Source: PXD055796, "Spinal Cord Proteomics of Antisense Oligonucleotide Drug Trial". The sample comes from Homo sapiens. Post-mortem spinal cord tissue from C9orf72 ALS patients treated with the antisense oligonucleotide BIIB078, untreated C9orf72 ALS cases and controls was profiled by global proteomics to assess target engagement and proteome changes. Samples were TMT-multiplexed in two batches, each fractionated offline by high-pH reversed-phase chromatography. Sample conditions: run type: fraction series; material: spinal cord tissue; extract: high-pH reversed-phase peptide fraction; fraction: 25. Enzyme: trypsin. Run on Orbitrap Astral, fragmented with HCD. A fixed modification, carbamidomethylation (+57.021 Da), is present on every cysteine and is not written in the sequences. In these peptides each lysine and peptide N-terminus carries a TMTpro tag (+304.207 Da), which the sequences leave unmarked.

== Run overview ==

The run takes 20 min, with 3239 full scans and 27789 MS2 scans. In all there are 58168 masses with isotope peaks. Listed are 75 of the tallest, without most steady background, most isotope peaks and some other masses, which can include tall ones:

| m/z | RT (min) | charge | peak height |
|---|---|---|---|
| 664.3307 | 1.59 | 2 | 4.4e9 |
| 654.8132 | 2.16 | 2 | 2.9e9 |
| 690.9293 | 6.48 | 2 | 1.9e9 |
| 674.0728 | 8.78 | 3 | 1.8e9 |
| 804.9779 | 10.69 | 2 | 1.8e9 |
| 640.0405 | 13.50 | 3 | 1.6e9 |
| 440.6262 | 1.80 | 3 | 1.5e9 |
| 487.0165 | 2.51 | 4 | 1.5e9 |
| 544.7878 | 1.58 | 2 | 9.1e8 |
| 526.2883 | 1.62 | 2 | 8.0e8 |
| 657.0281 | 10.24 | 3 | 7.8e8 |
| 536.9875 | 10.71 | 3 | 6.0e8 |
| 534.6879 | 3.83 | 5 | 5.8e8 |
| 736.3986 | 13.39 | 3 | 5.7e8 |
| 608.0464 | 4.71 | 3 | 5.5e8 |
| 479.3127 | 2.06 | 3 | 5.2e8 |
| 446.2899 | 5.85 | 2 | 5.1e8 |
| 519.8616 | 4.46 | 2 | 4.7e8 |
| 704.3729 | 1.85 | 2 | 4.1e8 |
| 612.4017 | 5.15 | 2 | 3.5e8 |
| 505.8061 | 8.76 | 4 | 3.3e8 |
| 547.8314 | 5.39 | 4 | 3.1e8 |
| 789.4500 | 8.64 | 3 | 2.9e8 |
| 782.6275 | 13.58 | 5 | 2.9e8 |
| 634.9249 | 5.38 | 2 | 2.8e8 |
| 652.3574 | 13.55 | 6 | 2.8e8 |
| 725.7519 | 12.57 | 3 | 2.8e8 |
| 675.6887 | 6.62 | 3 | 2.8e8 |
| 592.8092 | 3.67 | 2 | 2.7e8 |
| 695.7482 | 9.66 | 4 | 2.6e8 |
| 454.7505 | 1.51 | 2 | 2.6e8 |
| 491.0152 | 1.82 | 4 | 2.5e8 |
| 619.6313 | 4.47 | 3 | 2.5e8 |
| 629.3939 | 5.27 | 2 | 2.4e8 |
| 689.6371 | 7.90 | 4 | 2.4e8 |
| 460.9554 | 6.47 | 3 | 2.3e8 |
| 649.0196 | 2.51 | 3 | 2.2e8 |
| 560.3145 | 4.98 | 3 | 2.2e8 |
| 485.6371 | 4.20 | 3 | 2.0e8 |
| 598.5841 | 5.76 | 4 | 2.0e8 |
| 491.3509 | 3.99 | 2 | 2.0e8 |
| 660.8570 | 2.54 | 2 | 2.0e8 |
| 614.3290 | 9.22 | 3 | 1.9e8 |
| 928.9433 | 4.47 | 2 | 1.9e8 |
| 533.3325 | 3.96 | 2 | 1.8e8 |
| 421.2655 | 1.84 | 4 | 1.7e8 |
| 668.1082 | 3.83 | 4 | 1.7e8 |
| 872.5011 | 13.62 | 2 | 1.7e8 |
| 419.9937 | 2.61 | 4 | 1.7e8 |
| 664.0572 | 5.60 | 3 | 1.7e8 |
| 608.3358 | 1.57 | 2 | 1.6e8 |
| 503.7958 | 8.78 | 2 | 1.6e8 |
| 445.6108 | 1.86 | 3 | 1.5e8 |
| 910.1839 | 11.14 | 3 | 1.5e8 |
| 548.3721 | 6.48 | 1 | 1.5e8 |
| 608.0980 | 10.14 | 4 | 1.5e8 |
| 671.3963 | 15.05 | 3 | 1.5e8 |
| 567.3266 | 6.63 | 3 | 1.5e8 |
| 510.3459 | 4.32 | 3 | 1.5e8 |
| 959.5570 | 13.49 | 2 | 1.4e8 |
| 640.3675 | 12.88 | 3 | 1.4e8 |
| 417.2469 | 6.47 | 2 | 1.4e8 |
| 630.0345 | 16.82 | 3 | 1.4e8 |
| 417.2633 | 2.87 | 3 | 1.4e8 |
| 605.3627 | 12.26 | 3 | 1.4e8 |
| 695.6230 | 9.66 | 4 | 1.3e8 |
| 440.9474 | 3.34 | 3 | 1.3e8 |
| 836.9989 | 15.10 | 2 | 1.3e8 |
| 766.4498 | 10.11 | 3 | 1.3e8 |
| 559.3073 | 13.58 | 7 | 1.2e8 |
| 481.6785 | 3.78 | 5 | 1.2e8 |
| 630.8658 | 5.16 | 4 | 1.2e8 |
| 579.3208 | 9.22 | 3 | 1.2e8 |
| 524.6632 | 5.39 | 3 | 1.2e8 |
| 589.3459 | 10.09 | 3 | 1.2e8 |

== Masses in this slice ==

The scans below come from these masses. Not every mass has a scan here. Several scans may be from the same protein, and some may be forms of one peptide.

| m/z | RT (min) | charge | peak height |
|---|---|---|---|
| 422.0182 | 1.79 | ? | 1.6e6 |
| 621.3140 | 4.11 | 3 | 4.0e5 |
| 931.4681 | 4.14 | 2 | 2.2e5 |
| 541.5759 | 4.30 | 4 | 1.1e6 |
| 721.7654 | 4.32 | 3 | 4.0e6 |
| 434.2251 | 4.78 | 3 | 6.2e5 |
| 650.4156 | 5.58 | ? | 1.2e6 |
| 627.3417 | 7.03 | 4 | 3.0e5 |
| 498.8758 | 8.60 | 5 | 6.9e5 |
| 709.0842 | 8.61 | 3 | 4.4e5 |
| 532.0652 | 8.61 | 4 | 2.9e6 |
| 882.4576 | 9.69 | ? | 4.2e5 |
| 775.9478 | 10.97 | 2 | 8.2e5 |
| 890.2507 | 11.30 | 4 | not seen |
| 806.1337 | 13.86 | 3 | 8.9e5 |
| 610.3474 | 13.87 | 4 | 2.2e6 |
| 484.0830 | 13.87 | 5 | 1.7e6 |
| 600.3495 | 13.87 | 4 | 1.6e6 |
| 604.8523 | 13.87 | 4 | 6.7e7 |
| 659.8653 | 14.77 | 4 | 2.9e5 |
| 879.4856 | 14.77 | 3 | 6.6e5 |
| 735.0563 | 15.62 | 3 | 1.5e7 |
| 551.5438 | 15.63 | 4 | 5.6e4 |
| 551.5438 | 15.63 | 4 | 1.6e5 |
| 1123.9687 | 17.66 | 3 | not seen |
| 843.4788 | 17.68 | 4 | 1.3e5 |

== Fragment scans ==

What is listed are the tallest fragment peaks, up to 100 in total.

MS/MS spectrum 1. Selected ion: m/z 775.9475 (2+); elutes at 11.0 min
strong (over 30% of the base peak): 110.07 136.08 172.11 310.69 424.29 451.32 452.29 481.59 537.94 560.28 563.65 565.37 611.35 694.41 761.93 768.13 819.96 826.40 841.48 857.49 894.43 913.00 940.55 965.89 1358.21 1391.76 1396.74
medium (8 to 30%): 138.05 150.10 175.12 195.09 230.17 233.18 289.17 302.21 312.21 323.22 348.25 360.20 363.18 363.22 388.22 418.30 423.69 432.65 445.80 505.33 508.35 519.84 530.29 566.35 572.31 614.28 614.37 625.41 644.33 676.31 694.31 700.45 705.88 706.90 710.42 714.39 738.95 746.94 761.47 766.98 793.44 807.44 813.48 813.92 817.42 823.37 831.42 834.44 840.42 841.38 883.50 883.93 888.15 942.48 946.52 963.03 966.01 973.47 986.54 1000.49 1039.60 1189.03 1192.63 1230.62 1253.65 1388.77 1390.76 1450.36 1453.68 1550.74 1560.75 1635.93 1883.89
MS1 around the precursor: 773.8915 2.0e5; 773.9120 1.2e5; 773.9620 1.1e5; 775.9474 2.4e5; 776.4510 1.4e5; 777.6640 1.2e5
Fragment annotation: 451.32 y1 +K | 611.35 y2 +C | 710.42 y3 +V | 857.49 y4 +F | 986.54 y5 +E | 452.29 b1 +F | 565.37 b2 +I | 694.41 b3 +E | 841.48 b4 +F | 940.55 b5 +V | 424.29 a1 | 813.48 a4
Candidate: FIEFVCK (99%)
From: E3 ubiquitin-protein ligase HACE1 (HACE1, Q8IYU2)

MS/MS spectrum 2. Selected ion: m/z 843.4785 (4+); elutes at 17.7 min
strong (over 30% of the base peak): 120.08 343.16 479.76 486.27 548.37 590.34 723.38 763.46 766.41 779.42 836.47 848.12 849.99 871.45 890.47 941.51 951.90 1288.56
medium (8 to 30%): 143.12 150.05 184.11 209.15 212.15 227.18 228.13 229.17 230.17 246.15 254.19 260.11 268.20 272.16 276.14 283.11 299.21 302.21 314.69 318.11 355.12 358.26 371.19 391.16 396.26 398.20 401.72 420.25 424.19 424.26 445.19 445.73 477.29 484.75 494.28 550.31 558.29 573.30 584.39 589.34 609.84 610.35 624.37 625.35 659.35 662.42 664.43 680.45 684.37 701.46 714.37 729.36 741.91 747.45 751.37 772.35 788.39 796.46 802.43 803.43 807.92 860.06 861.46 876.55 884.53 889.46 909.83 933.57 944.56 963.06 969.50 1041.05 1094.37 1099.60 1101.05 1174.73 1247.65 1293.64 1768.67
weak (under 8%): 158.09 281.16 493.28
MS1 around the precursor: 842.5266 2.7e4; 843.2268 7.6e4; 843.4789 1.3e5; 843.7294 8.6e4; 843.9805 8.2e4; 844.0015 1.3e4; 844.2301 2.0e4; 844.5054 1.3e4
Fragment annotation: 548.37 y2 +PK | 662.42 y3 +N | 763.46 y4 +T | 876.55 y5 +L | 933.57 y6 +G | 1174.73 y8 +QL | 849.99 y13++ | 963.06 y15++ +IL | 590.34 b3 +GID | 802.43 b5 +PD | 889.46 b6 +S | 1099.60 b8 +PL | 871.45 b6-H2O | 861.46 a6 | 343.16 int LDN | 424.26 int PVVQ | 486.27 int PLFQ | 120.08 Imm-F | 890.47 b6 M+1
Candidate: GIDPDSPLFQAILDNPVVQLGLTNPK with an M+1 precursor (90%)
From: Ubiquitin-associated domain-containing protein 1 (UBAC1, Q9BSL1)

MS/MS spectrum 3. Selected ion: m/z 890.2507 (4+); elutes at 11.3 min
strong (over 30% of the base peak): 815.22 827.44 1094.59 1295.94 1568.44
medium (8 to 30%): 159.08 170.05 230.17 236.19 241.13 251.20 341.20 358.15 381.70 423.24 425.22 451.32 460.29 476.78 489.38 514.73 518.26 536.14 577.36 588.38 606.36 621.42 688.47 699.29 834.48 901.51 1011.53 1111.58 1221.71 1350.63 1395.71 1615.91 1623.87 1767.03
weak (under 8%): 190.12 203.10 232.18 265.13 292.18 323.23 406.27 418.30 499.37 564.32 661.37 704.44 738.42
Fragment annotation: no assignments
Candidate: no peptide assigned

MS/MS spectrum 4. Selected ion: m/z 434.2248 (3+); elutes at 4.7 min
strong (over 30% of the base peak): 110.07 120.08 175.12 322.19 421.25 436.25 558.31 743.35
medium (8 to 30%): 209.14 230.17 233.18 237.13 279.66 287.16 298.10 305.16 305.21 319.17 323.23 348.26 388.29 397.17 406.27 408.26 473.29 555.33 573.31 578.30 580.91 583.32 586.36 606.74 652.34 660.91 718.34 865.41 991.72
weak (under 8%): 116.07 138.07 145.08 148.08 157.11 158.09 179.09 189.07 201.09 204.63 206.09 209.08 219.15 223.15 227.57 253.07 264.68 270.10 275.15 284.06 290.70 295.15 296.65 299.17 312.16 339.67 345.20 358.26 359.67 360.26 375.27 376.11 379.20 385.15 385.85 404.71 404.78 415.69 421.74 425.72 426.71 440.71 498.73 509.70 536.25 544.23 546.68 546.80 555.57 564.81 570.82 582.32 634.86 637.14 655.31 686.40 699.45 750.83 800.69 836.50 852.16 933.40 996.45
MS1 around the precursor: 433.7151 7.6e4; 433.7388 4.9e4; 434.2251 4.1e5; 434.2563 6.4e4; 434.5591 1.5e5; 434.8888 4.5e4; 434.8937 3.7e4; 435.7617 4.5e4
Fragment annotation: 175.12 y1 +R | 322.19 y2 +F | 421.25 y3 +V | 558.31 y4 +H | 279.66 y4++ | 718.34 y5 +C | 359.67 y5++ | 865.41 y6 +F | 436.25 b1 +M | 583.32 b2 +F | 743.35 b3 +C | 440.71 b4++ +H | 157.11 y1-H2O | 158.09 y1-NH3 | 305.16 y2-NH3 | 408.26 a1 | 555.33 a2 | 209.14 int HV-CO | 237.13 int HV | 270.10 int CH-CO | 298.10 int CH | 397.17 int CHV | 544.23 int FCHV | 110.07 Imm-H | 120.08 Imm-F | 305.21 intact tag
Candidate: MFCHVFR (99%)
From: E3 ubiquitin-protein ligase HACE1 (HACE1, Q8IYU2)

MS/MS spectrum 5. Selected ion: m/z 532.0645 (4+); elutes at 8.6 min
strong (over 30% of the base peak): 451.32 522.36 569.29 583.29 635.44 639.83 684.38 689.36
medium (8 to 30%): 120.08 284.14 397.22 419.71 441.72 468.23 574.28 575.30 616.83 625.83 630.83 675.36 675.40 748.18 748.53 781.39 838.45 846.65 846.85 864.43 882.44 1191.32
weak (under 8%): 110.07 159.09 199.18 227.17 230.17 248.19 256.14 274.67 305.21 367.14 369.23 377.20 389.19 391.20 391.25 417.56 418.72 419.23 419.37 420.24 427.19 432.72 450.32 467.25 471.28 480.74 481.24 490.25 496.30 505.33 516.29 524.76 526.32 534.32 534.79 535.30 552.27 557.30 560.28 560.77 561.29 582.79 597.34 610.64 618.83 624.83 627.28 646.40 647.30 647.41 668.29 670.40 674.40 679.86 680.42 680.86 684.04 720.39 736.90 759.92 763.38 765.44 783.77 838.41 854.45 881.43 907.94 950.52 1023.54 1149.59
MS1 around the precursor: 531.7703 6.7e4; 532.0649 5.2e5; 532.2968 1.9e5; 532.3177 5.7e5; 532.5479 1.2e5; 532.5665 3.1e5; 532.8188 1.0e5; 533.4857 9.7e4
Fragment annotation: 451.32 y1 +K | 522.36 y2 +A | 635.44 y3 +I | 748.53 y4 +I | 420.24 b1 +D | 557.30 b2 +H | 781.39 b4 +SH | 391.20 b4++ | 882.44 b5 +T | 441.72 b5++ | 490.25 b6++ +P | 583.29 b7++ +W | 389.19 b7+++ | 639.83 b8++ +I | 689.36 b9++ +V | 535.30 b11+++ +II | 505.33 y2-NH3 | 763.38 b4-H2O | 864.43 b5-H2O | 432.72 b5-H2O++ | 481.24 b6-H2O++ | 574.28 b7-H2O++ | 630.83 b8-H2O++ | 736.90 b10-H2O++ | 199.18 int II-CO | 227.17 int II | 256.14 int PW-CO | 284.14 int PW | 397.22 int PWI | 110.07 Imm-H | 159.09 Imm-W | 305.21 intact tag
Candidate: DHSHTPWIVIIAK (99%)
From: NEDD8-activating enzyme E1 regulatory subunit (NAE1, Q13564)

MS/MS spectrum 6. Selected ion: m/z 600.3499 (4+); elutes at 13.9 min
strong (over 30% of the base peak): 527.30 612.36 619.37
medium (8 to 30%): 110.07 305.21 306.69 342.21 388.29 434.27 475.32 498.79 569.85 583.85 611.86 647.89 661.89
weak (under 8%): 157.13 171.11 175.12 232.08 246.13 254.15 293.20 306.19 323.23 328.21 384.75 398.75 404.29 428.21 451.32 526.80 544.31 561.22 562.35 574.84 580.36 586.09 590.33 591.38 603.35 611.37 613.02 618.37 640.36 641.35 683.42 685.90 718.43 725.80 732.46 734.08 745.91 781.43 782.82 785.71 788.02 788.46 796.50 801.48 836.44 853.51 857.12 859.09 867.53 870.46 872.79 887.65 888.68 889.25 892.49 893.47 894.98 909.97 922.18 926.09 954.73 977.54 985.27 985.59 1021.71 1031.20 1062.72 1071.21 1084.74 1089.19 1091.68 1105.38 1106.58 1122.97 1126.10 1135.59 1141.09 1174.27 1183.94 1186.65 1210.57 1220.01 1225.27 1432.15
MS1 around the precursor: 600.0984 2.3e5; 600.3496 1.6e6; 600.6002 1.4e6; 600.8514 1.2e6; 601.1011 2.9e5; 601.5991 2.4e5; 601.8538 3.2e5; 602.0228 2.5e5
Fragment annotation: 451.32 y1 +K | 562.35 y2 +E[Dehydrated] | 619.37 y3 +G | 732.46 y4 +I | 892.49 y5 +C | 404.29 b1 +V | 475.32 b2 +A | 306.69 b3++ +H | 683.42 b4 +A | 342.21 b4++ | 796.50 b5 +L | 398.75 b5++ | 867.53 b6 +A | 434.27 b6++ | 498.79 b7++ +E | 527.30 b8++ +G | 583.85 b9++ +L | 612.36 b10++ +G | 661.89 b11++ +V | 718.43 b12++ +I | 574.84 b9-H2O++ | 603.35 b10-H2O++ | 171.11 int GL | 232.08 int AC | 110.07 Imm-H | 305.21 intact tag
Candidate: VAHALAEGLGVIACIGE[Dehydrated]K (85%) or other (15%)
From: Triosephosphate isomerase (TPI1, P60174)

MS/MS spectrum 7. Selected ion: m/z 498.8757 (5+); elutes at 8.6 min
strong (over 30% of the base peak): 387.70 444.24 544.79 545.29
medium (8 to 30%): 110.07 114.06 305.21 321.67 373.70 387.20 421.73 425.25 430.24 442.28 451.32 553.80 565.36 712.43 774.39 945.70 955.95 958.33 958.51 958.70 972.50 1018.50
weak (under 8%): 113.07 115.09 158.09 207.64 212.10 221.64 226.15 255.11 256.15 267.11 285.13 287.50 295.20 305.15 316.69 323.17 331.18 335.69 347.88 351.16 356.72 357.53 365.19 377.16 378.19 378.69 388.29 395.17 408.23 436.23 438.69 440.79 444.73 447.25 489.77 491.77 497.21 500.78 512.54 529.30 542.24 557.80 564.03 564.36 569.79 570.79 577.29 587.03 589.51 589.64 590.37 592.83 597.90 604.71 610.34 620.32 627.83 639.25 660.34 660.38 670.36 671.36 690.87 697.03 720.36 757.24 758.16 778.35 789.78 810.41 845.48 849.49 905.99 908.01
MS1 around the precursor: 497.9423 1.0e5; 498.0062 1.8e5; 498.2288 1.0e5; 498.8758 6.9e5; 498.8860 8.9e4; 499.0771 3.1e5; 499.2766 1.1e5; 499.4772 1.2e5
Fragment annotation: 451.32 y1 +K | 565.36 y2 +N | 712.43 y3 +F | 356.72 y3++ | 849.49 y4 +H | 425.25 y4++ | 489.77 y5++ +E | 553.80 y6++ +Q | 610.34 y7++ +I | 442.28 b1 +H | 221.64 b1++ | 529.30 b2 +S | 660.34 b3 +M | 774.39 b4 +N | 387.70 b4++ | 444.24 b5++ +I | 500.78 b6++ +L | 544.79 y6-H2O++ | 545.29 y6-NH3++ | 256.15 b2-H2O++ | 321.67 b3-H2O++ | 378.69 b4-H2O++ | 491.77 b6-H2O++ | 627.83 b8-NH3++ | 267.11 int EH | 285.13 int HF | 377.16 int QEH-H2O | 395.17 int QEH | 110.07 Imm-H | 305.21 intact tag
Candidate: HSMNILN[Deamidated]RIQEHFNK (50%) or HSMNILNRIQ[Deamidated]EHFNK (40%)
From: ATP-dependent RNA helicase DDX19A (DDX19A, Q9NUU7) (or a close relative)

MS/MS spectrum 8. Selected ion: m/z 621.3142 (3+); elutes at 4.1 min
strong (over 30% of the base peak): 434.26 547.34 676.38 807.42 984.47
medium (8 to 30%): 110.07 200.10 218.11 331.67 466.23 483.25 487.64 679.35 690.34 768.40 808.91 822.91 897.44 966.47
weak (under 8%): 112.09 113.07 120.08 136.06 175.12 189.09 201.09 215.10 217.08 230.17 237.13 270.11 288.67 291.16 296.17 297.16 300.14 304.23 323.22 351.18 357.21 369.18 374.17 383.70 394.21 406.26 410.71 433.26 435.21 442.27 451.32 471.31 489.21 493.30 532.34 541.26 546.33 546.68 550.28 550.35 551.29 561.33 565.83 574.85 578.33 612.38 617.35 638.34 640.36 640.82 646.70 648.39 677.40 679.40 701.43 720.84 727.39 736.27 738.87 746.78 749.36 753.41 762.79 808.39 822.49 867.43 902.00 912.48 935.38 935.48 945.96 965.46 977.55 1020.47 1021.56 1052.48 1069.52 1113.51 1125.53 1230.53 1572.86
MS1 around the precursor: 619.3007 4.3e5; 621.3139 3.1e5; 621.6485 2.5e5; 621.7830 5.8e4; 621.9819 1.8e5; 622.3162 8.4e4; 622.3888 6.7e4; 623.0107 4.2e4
Fragment annotation: 218.11 y2 +QA | 483.25 y5 +PPA | 768.40 y7 +ER | 897.44 y8 +E | 984.47 y9 +S | 434.26 b1 +E | 547.34 b2 +I | 676.38 b3 +E | 807.42 b4 +M | 690.34 b9++ | 738.87 b10++ +P | 822.91 b12++ +PA | 200.10 y2-H2O | 201.09 y2-NH3 | 369.18 y4-NH3 | 466.23 y5-NH3 | 966.47 y9-H2O | 406.26 a1 | 648.39 a3 | 189.09 int SE-CO | 217.08 int SE | 297.16 int PAQ | 374.17 int IEM | 112.09 Imm-R-NH3
Candidate: EIEMASEERPPAQA (99%)
From: Isoform 5 of Microtubule-associated protein 4 (MAP4, P27816-5) (or a close relative)

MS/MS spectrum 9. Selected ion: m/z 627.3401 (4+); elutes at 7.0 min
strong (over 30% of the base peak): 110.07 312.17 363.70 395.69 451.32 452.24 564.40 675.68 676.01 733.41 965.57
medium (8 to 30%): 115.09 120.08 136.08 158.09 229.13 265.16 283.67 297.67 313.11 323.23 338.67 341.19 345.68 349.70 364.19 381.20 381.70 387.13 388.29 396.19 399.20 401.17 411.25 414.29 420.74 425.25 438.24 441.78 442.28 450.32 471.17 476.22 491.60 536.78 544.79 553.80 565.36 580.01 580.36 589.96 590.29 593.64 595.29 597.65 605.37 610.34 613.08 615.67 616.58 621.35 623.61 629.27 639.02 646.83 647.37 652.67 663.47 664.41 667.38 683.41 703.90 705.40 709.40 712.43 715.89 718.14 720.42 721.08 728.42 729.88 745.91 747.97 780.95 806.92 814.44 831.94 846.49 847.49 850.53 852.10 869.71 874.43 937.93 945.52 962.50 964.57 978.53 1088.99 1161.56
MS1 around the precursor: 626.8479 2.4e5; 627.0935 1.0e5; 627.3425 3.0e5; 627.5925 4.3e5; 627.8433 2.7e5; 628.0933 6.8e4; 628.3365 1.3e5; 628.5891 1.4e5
Fragment annotation: 451.32 y1 +K | 565.36 y2 +N | 712.43 y3 +F | 425.25 y4++ +H | 978.53 y5 +E | 553.80 y6++ +Q | 610.34 y7++ +I | 745.91 y9++ +N[Deamidated]R | 442.28 b1 +H | 265.16 b2++ +S | 338.67 b3++ +M[Oxidation] | 395.69 b4++ +N | 452.24 b5++ +I | 544.79 y6-H2O++ | 962.50 b13-H2O++ | 110.07 Imm-H | 120.08 Imm-F
Candidate: HSM[Oxidation]NILN[Deamidated]RIQEHFNK (85%) or other (15%)
From: ATP-dependent RNA helicase DDX19A (DDX19A, Q9NUU7) (or a close relative)

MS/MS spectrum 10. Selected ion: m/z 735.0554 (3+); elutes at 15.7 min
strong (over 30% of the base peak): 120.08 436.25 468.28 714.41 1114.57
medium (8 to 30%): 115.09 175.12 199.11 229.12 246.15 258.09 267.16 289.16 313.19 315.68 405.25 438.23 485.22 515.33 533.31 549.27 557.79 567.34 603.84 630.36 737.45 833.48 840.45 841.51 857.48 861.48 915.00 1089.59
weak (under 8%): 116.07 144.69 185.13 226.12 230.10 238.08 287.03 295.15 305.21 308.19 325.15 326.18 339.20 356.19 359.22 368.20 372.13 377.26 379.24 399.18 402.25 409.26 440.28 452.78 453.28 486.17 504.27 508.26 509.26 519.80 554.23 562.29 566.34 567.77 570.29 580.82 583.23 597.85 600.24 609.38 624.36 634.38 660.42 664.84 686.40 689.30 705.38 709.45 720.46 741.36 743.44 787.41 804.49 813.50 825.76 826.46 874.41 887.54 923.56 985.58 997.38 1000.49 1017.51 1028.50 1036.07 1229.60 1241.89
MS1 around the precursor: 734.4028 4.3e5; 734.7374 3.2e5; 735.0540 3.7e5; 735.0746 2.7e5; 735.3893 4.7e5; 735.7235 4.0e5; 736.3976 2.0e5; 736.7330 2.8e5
Fragment annotation: 175.12 y1 +R | 289.16 y2 +N | 402.25 y3 +I | 515.33 y4 +L | 630.36 y5 +D | 315.68 y5++ | 743.44 y6 +L | 857.48 y7 +N | 1017.51 y8 +C | 509.26 y8++ | 1114.57 y9 +P | 557.79 y9++ | 1229.60 y10 +D | 468.28 b1 +Y | 567.34 b2 +V | 714.41 b3 +F | 861.48 b4 +F | 1089.59 b6 +LD | 840.45 y7-NH3 | 1000.49 y8-NH3 | 549.27 y9-NH3++ | 440.28 a1 | 833.48 a4 | 229.12 int LD | 230.10 int PC-CO | 258.09 int PC | 372.13 int PCN | 485.22 int PCNL | 600.24 int PCNLD | 120.08 Imm-F | 305.21 intact tag
Candidate: YVFFLDPCNLDLINR (99%)
From: Choline transporter-like protein 1 (SLC44A1, Q8WWI5)

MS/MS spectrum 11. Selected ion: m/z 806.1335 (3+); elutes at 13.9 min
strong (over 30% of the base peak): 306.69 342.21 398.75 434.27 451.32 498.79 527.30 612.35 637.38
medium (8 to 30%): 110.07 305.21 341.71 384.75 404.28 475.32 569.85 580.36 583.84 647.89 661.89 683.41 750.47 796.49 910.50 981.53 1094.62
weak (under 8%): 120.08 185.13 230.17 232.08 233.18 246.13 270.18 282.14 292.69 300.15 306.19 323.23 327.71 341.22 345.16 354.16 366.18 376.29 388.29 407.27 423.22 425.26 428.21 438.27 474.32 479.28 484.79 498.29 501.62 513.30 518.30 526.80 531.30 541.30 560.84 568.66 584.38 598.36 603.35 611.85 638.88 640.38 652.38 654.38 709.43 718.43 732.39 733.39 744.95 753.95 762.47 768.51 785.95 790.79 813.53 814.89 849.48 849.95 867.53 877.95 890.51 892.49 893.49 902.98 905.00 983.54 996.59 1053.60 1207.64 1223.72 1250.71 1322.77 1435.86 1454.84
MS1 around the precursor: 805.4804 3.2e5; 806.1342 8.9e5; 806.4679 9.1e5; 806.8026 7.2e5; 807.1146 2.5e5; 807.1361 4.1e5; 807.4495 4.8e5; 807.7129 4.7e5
Compared with scan 6, this peptide measures about 18.01 Da heavier. Shared peaks include that scan's b6++, b7++, b8++, b9++, b10++, b11++, b12++ and y1. Shifted by that mass: scan 6's y2 to 580.36, y3 to 637.38, y4 to 750.47, y5 to 910.50.
Fragment annotation: 451.32 y1 +K | 580.36 y2 +E | 637.38 y3 +G | 750.47 y4 +I | 910.50 y5 +C | 981.53 y6 +A | 1094.62 y7 +I | 1250.71 y9 +GV | 404.28 b1 +V | 475.32 b2 +A | 306.69 b3++ +H | 683.41 b4 +A | 342.21 b4++ | 796.49 b5 +L | 398.75 b5++ | 867.53 b6 +A | 434.27 b6++ | 996.59 b7 +E | 498.79 b7++ | 1053.60 b8 +G | 527.30 b8++ | 583.84 b9++ +L | 1223.72 b10 +G | 612.35 b10++ | 1322.77 b11 +V | 661.89 b11++ | 1435.86 b12 +I | 718.43 b12++ | 753.95 b13++ +A | 890.51 b15++ +CI | 983.54 b17++ +GE | 892.49 y5-H2O | 425.26 b6-H2O++ | 518.30 b8-H2O++ | 603.35 b10-H2O++ | 709.43 b12-H2O++ | 744.95 b13-H2O++ | 376.29 a1 | 584.38 a3 | 768.51 a5 | 185.13 int AL | 232.08 int AC | 270.18 int LGV | 282.14 int EGL-H2O | 300.15 int EGL | 341.22 int GVIA | 345.16 int IAC | 110.07 Imm-H | 305.21 intact tag | 893.49 y5-H2O M+1
Candidate: VAHALAEGLGVIACIGEK (99%)
From: Triosephosphate isomerase (TPI1, P60174)

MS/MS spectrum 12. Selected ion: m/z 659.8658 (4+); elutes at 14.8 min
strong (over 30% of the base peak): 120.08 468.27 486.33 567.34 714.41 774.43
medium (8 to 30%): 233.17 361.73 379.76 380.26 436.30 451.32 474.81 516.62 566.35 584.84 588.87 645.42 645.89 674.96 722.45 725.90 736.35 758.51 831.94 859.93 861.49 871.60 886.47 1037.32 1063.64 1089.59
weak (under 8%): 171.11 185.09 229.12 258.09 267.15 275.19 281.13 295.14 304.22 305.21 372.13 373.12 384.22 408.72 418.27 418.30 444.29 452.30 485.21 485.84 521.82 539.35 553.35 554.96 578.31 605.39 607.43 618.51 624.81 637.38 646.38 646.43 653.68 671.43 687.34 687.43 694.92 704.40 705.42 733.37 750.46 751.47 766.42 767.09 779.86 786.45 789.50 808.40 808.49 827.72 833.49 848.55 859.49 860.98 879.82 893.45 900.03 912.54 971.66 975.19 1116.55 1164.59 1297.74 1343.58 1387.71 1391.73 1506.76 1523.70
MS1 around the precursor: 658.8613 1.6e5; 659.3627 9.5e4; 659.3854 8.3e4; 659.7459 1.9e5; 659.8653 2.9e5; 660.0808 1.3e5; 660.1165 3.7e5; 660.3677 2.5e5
Against scan 10, this peptide measures about 433.29 Da heavier. The peaks in common include scan 10's b1, b2, b3, b4 and b6. Shifted by that mass, divided by the ion's charge: that scan's y2 to 722.45 (y3 here), y5 to 1063.64 (y6 here), y8++ to 725.90 (y9++ here), y9++ to 774.43 (y10++ here).
Fragment annotation: 451.32 y1 +K | 607.43 y2 +R | 304.22 y2++ | 722.45 y3 +N[Deamidated] | 361.73 y3++ | 418.27 y4++ +I | 474.81 y5++ +L | 1063.64 y6 +D | 588.87 y7++ +L | 645.89 y8++ +N | 725.90 y9++ +C | 774.43 y10++ +P | 516.62 y10+++ | 831.94 y11++ +D | 554.96 y11+++ | 468.27 b1 +Y | 567.34 b2 +V | 714.41 b3 +F | 861.49 b4 +F | 1089.59 b6 +LD | 705.42 y3-NH3 | 637.38 y8-NH3++ | 539.35 a2 | 833.49 a4 | 229.12 int LD | 258.09 int PC | 267.15 int FF-CO | 295.14 int FF | 372.13 int PCN | 373.12 int DPC | 485.21 int PCNL | 120.08 Imm-F | 305.21 intact tag
Candidate: YVFFLDPCNLDLIN[Deamidated]RK (99%)
From: Choline transporter-like protein 1 (SLC44A1, Q8WWI5)

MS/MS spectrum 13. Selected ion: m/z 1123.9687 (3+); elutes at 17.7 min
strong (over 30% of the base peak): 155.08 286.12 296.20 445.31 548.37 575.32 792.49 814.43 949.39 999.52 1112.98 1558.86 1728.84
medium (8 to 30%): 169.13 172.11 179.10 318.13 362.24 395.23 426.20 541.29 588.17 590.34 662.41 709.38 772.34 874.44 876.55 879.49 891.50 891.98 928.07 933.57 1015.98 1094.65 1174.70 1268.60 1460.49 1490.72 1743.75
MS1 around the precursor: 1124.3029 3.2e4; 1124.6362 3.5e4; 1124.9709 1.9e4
Fragment annotation: 548.37 y2 +PK | 662.41 y3 +N | 876.55 y5 +LT | 933.57 y6 +G | 1174.70 y8 +QL | 792.49 y12++ | 362.24 b1 +G | 590.34 b3 +ID | 1558.86 b12 | 296.20 int PVV | 426.20 int DNPV
Candidate: GIDPDSPLFQAILDNPVVQLGLTNPK (90%)
From: Ubiquitin-associated domain-containing protein 1 (UBAC1, Q9BSL1)

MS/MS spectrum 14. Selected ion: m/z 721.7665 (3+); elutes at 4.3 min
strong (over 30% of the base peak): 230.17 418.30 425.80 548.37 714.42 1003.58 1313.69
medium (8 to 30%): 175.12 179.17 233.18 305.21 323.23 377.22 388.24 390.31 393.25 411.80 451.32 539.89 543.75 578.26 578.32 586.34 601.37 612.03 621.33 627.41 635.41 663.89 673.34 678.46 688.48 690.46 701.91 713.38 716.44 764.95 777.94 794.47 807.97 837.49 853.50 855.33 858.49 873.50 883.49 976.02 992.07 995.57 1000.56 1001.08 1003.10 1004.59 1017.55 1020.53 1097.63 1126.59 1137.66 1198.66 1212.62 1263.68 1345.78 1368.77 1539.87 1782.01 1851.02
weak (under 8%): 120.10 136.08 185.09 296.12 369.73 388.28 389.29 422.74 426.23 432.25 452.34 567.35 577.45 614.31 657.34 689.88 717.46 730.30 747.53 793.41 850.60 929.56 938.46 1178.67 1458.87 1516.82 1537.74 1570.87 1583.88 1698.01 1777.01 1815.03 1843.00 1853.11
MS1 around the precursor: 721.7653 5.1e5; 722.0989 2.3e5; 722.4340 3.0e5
Fragment annotation: 451.32 y1 +K | 548.37 y2 +P | 635.41 y3 +S | 837.49 y5 +TT | 1000.56 y6 +Y | 1313.69 y9 +PSE | 657.34 y9++ | 873.50 y10++ +K | 418.30 b1 +L | 850.60 b2 +K | 425.80 b2++ | 663.89 b6++ | 714.42 b7++ +T | 764.95 b8++ +T | 390.31 a1 | 136.08 Imm-Y | 305.21 intact tag
Candidate: LKPSEYTTSPK (99%)
From: Choline transporter-like protein 1 (SLC44A1, Q8WWI5)

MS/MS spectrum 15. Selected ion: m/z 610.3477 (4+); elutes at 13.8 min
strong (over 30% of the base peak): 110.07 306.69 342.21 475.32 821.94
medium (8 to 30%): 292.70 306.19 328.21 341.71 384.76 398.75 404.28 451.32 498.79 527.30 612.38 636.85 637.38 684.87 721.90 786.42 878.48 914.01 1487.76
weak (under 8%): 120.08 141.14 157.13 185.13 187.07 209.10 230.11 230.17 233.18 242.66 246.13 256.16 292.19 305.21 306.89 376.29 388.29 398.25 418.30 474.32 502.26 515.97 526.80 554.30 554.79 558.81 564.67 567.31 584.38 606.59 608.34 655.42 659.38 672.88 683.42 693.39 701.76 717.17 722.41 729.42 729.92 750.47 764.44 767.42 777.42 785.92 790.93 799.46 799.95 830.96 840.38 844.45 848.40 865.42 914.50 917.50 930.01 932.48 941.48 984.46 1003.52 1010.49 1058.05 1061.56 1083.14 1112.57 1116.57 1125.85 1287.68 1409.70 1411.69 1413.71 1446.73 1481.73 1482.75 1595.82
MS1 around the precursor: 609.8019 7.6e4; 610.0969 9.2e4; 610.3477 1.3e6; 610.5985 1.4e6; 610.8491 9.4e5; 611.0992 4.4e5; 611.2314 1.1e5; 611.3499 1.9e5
Fragment annotation: no assignments
Candidate: unknown

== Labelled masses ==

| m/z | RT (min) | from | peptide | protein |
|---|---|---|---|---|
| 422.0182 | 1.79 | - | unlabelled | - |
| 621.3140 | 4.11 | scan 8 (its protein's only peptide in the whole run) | EIEMASEERPPAQA | MAP4 (or a close relative) (rests on one peptide) |
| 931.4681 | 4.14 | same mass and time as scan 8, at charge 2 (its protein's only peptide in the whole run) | EIEMASEERPPAQA | MAP4 (or a close relative) (rests on one peptide) |
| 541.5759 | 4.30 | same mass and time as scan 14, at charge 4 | LKPSEYTTSPK | SLC44A1 |
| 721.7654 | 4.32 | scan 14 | LKPSEYTTSPK | SLC44A1 |
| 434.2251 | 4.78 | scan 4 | MFCHVFR | HACE1 |
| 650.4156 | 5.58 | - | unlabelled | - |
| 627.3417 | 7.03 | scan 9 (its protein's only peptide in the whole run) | HSM[Oxidation]NILN[Deamidated]RIQEHFNK | DDX19A (or a close relative) (rests on one peptide) |
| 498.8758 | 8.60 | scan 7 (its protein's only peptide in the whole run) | HSMNILN[Deamidated]RIQEHFNK (uncertain) | DDX19A (or a close relative) (rests on one peptide) |
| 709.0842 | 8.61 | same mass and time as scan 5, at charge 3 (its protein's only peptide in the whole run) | DHSHTPWIVIIAK | NAE1 (rests on one peptide) |
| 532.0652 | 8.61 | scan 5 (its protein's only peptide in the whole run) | DHSHTPWIVIIAK | NAE1 (rests on one peptide) |
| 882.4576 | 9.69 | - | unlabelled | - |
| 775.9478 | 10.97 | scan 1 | FIEFVCK | HACE1 |
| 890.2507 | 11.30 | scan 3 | unlabelled | - |
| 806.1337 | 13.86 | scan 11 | VAHALAEGLGVIACIGEK | TPI1 |
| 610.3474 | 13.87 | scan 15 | unlabelled | - |
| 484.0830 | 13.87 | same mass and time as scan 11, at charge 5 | VAHALAEGLGVIACIGEK | TPI1 |
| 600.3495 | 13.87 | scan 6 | VAHALAEGLGVIACIGE[Dehydrated]K | TPI1 |
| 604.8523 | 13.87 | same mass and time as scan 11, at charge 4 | VAHALAEGLGVIACIGEK | TPI1 |
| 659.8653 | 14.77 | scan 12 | YVFFLDPCNLDLIN[Deamidated]RK | SLC44A1 |
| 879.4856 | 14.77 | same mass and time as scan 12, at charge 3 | YVFFLDPCNLDLIN[Deamidated]RK | SLC44A1 |
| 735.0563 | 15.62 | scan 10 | YVFFLDPCNLDLINR | SLC44A1 |
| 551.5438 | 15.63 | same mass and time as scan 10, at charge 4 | YVFFLDPCNLDLINR | SLC44A1 |
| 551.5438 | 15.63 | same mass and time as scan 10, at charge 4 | YVFFLDPCNLDLINR | SLC44A1 |
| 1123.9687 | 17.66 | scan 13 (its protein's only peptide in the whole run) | GIDPDSPLFQAILDNPVVQLGLTNPK | UBAC1 (rests on one peptide) |
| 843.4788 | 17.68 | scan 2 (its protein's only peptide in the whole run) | GIDPDSPLFQAILDNPVVQLGLTNPK with an M+1 precursor | UBAC1 (rests on one peptide) |

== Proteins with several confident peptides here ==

- Scans 1 and 4: 2 peptides of E3 ubiquitin-protein ligase HACE1 (HACE1, Q8IYU2). These scans cover residues 326-332 and 476-482 of its 909 residues.
- Scans 10, 12 and 14: 3 peptides of Choline transporter-like protein 1 (SLC44A1, Q8WWI5). These scans cover residues 91-106 and 144-154 of its 657 residues.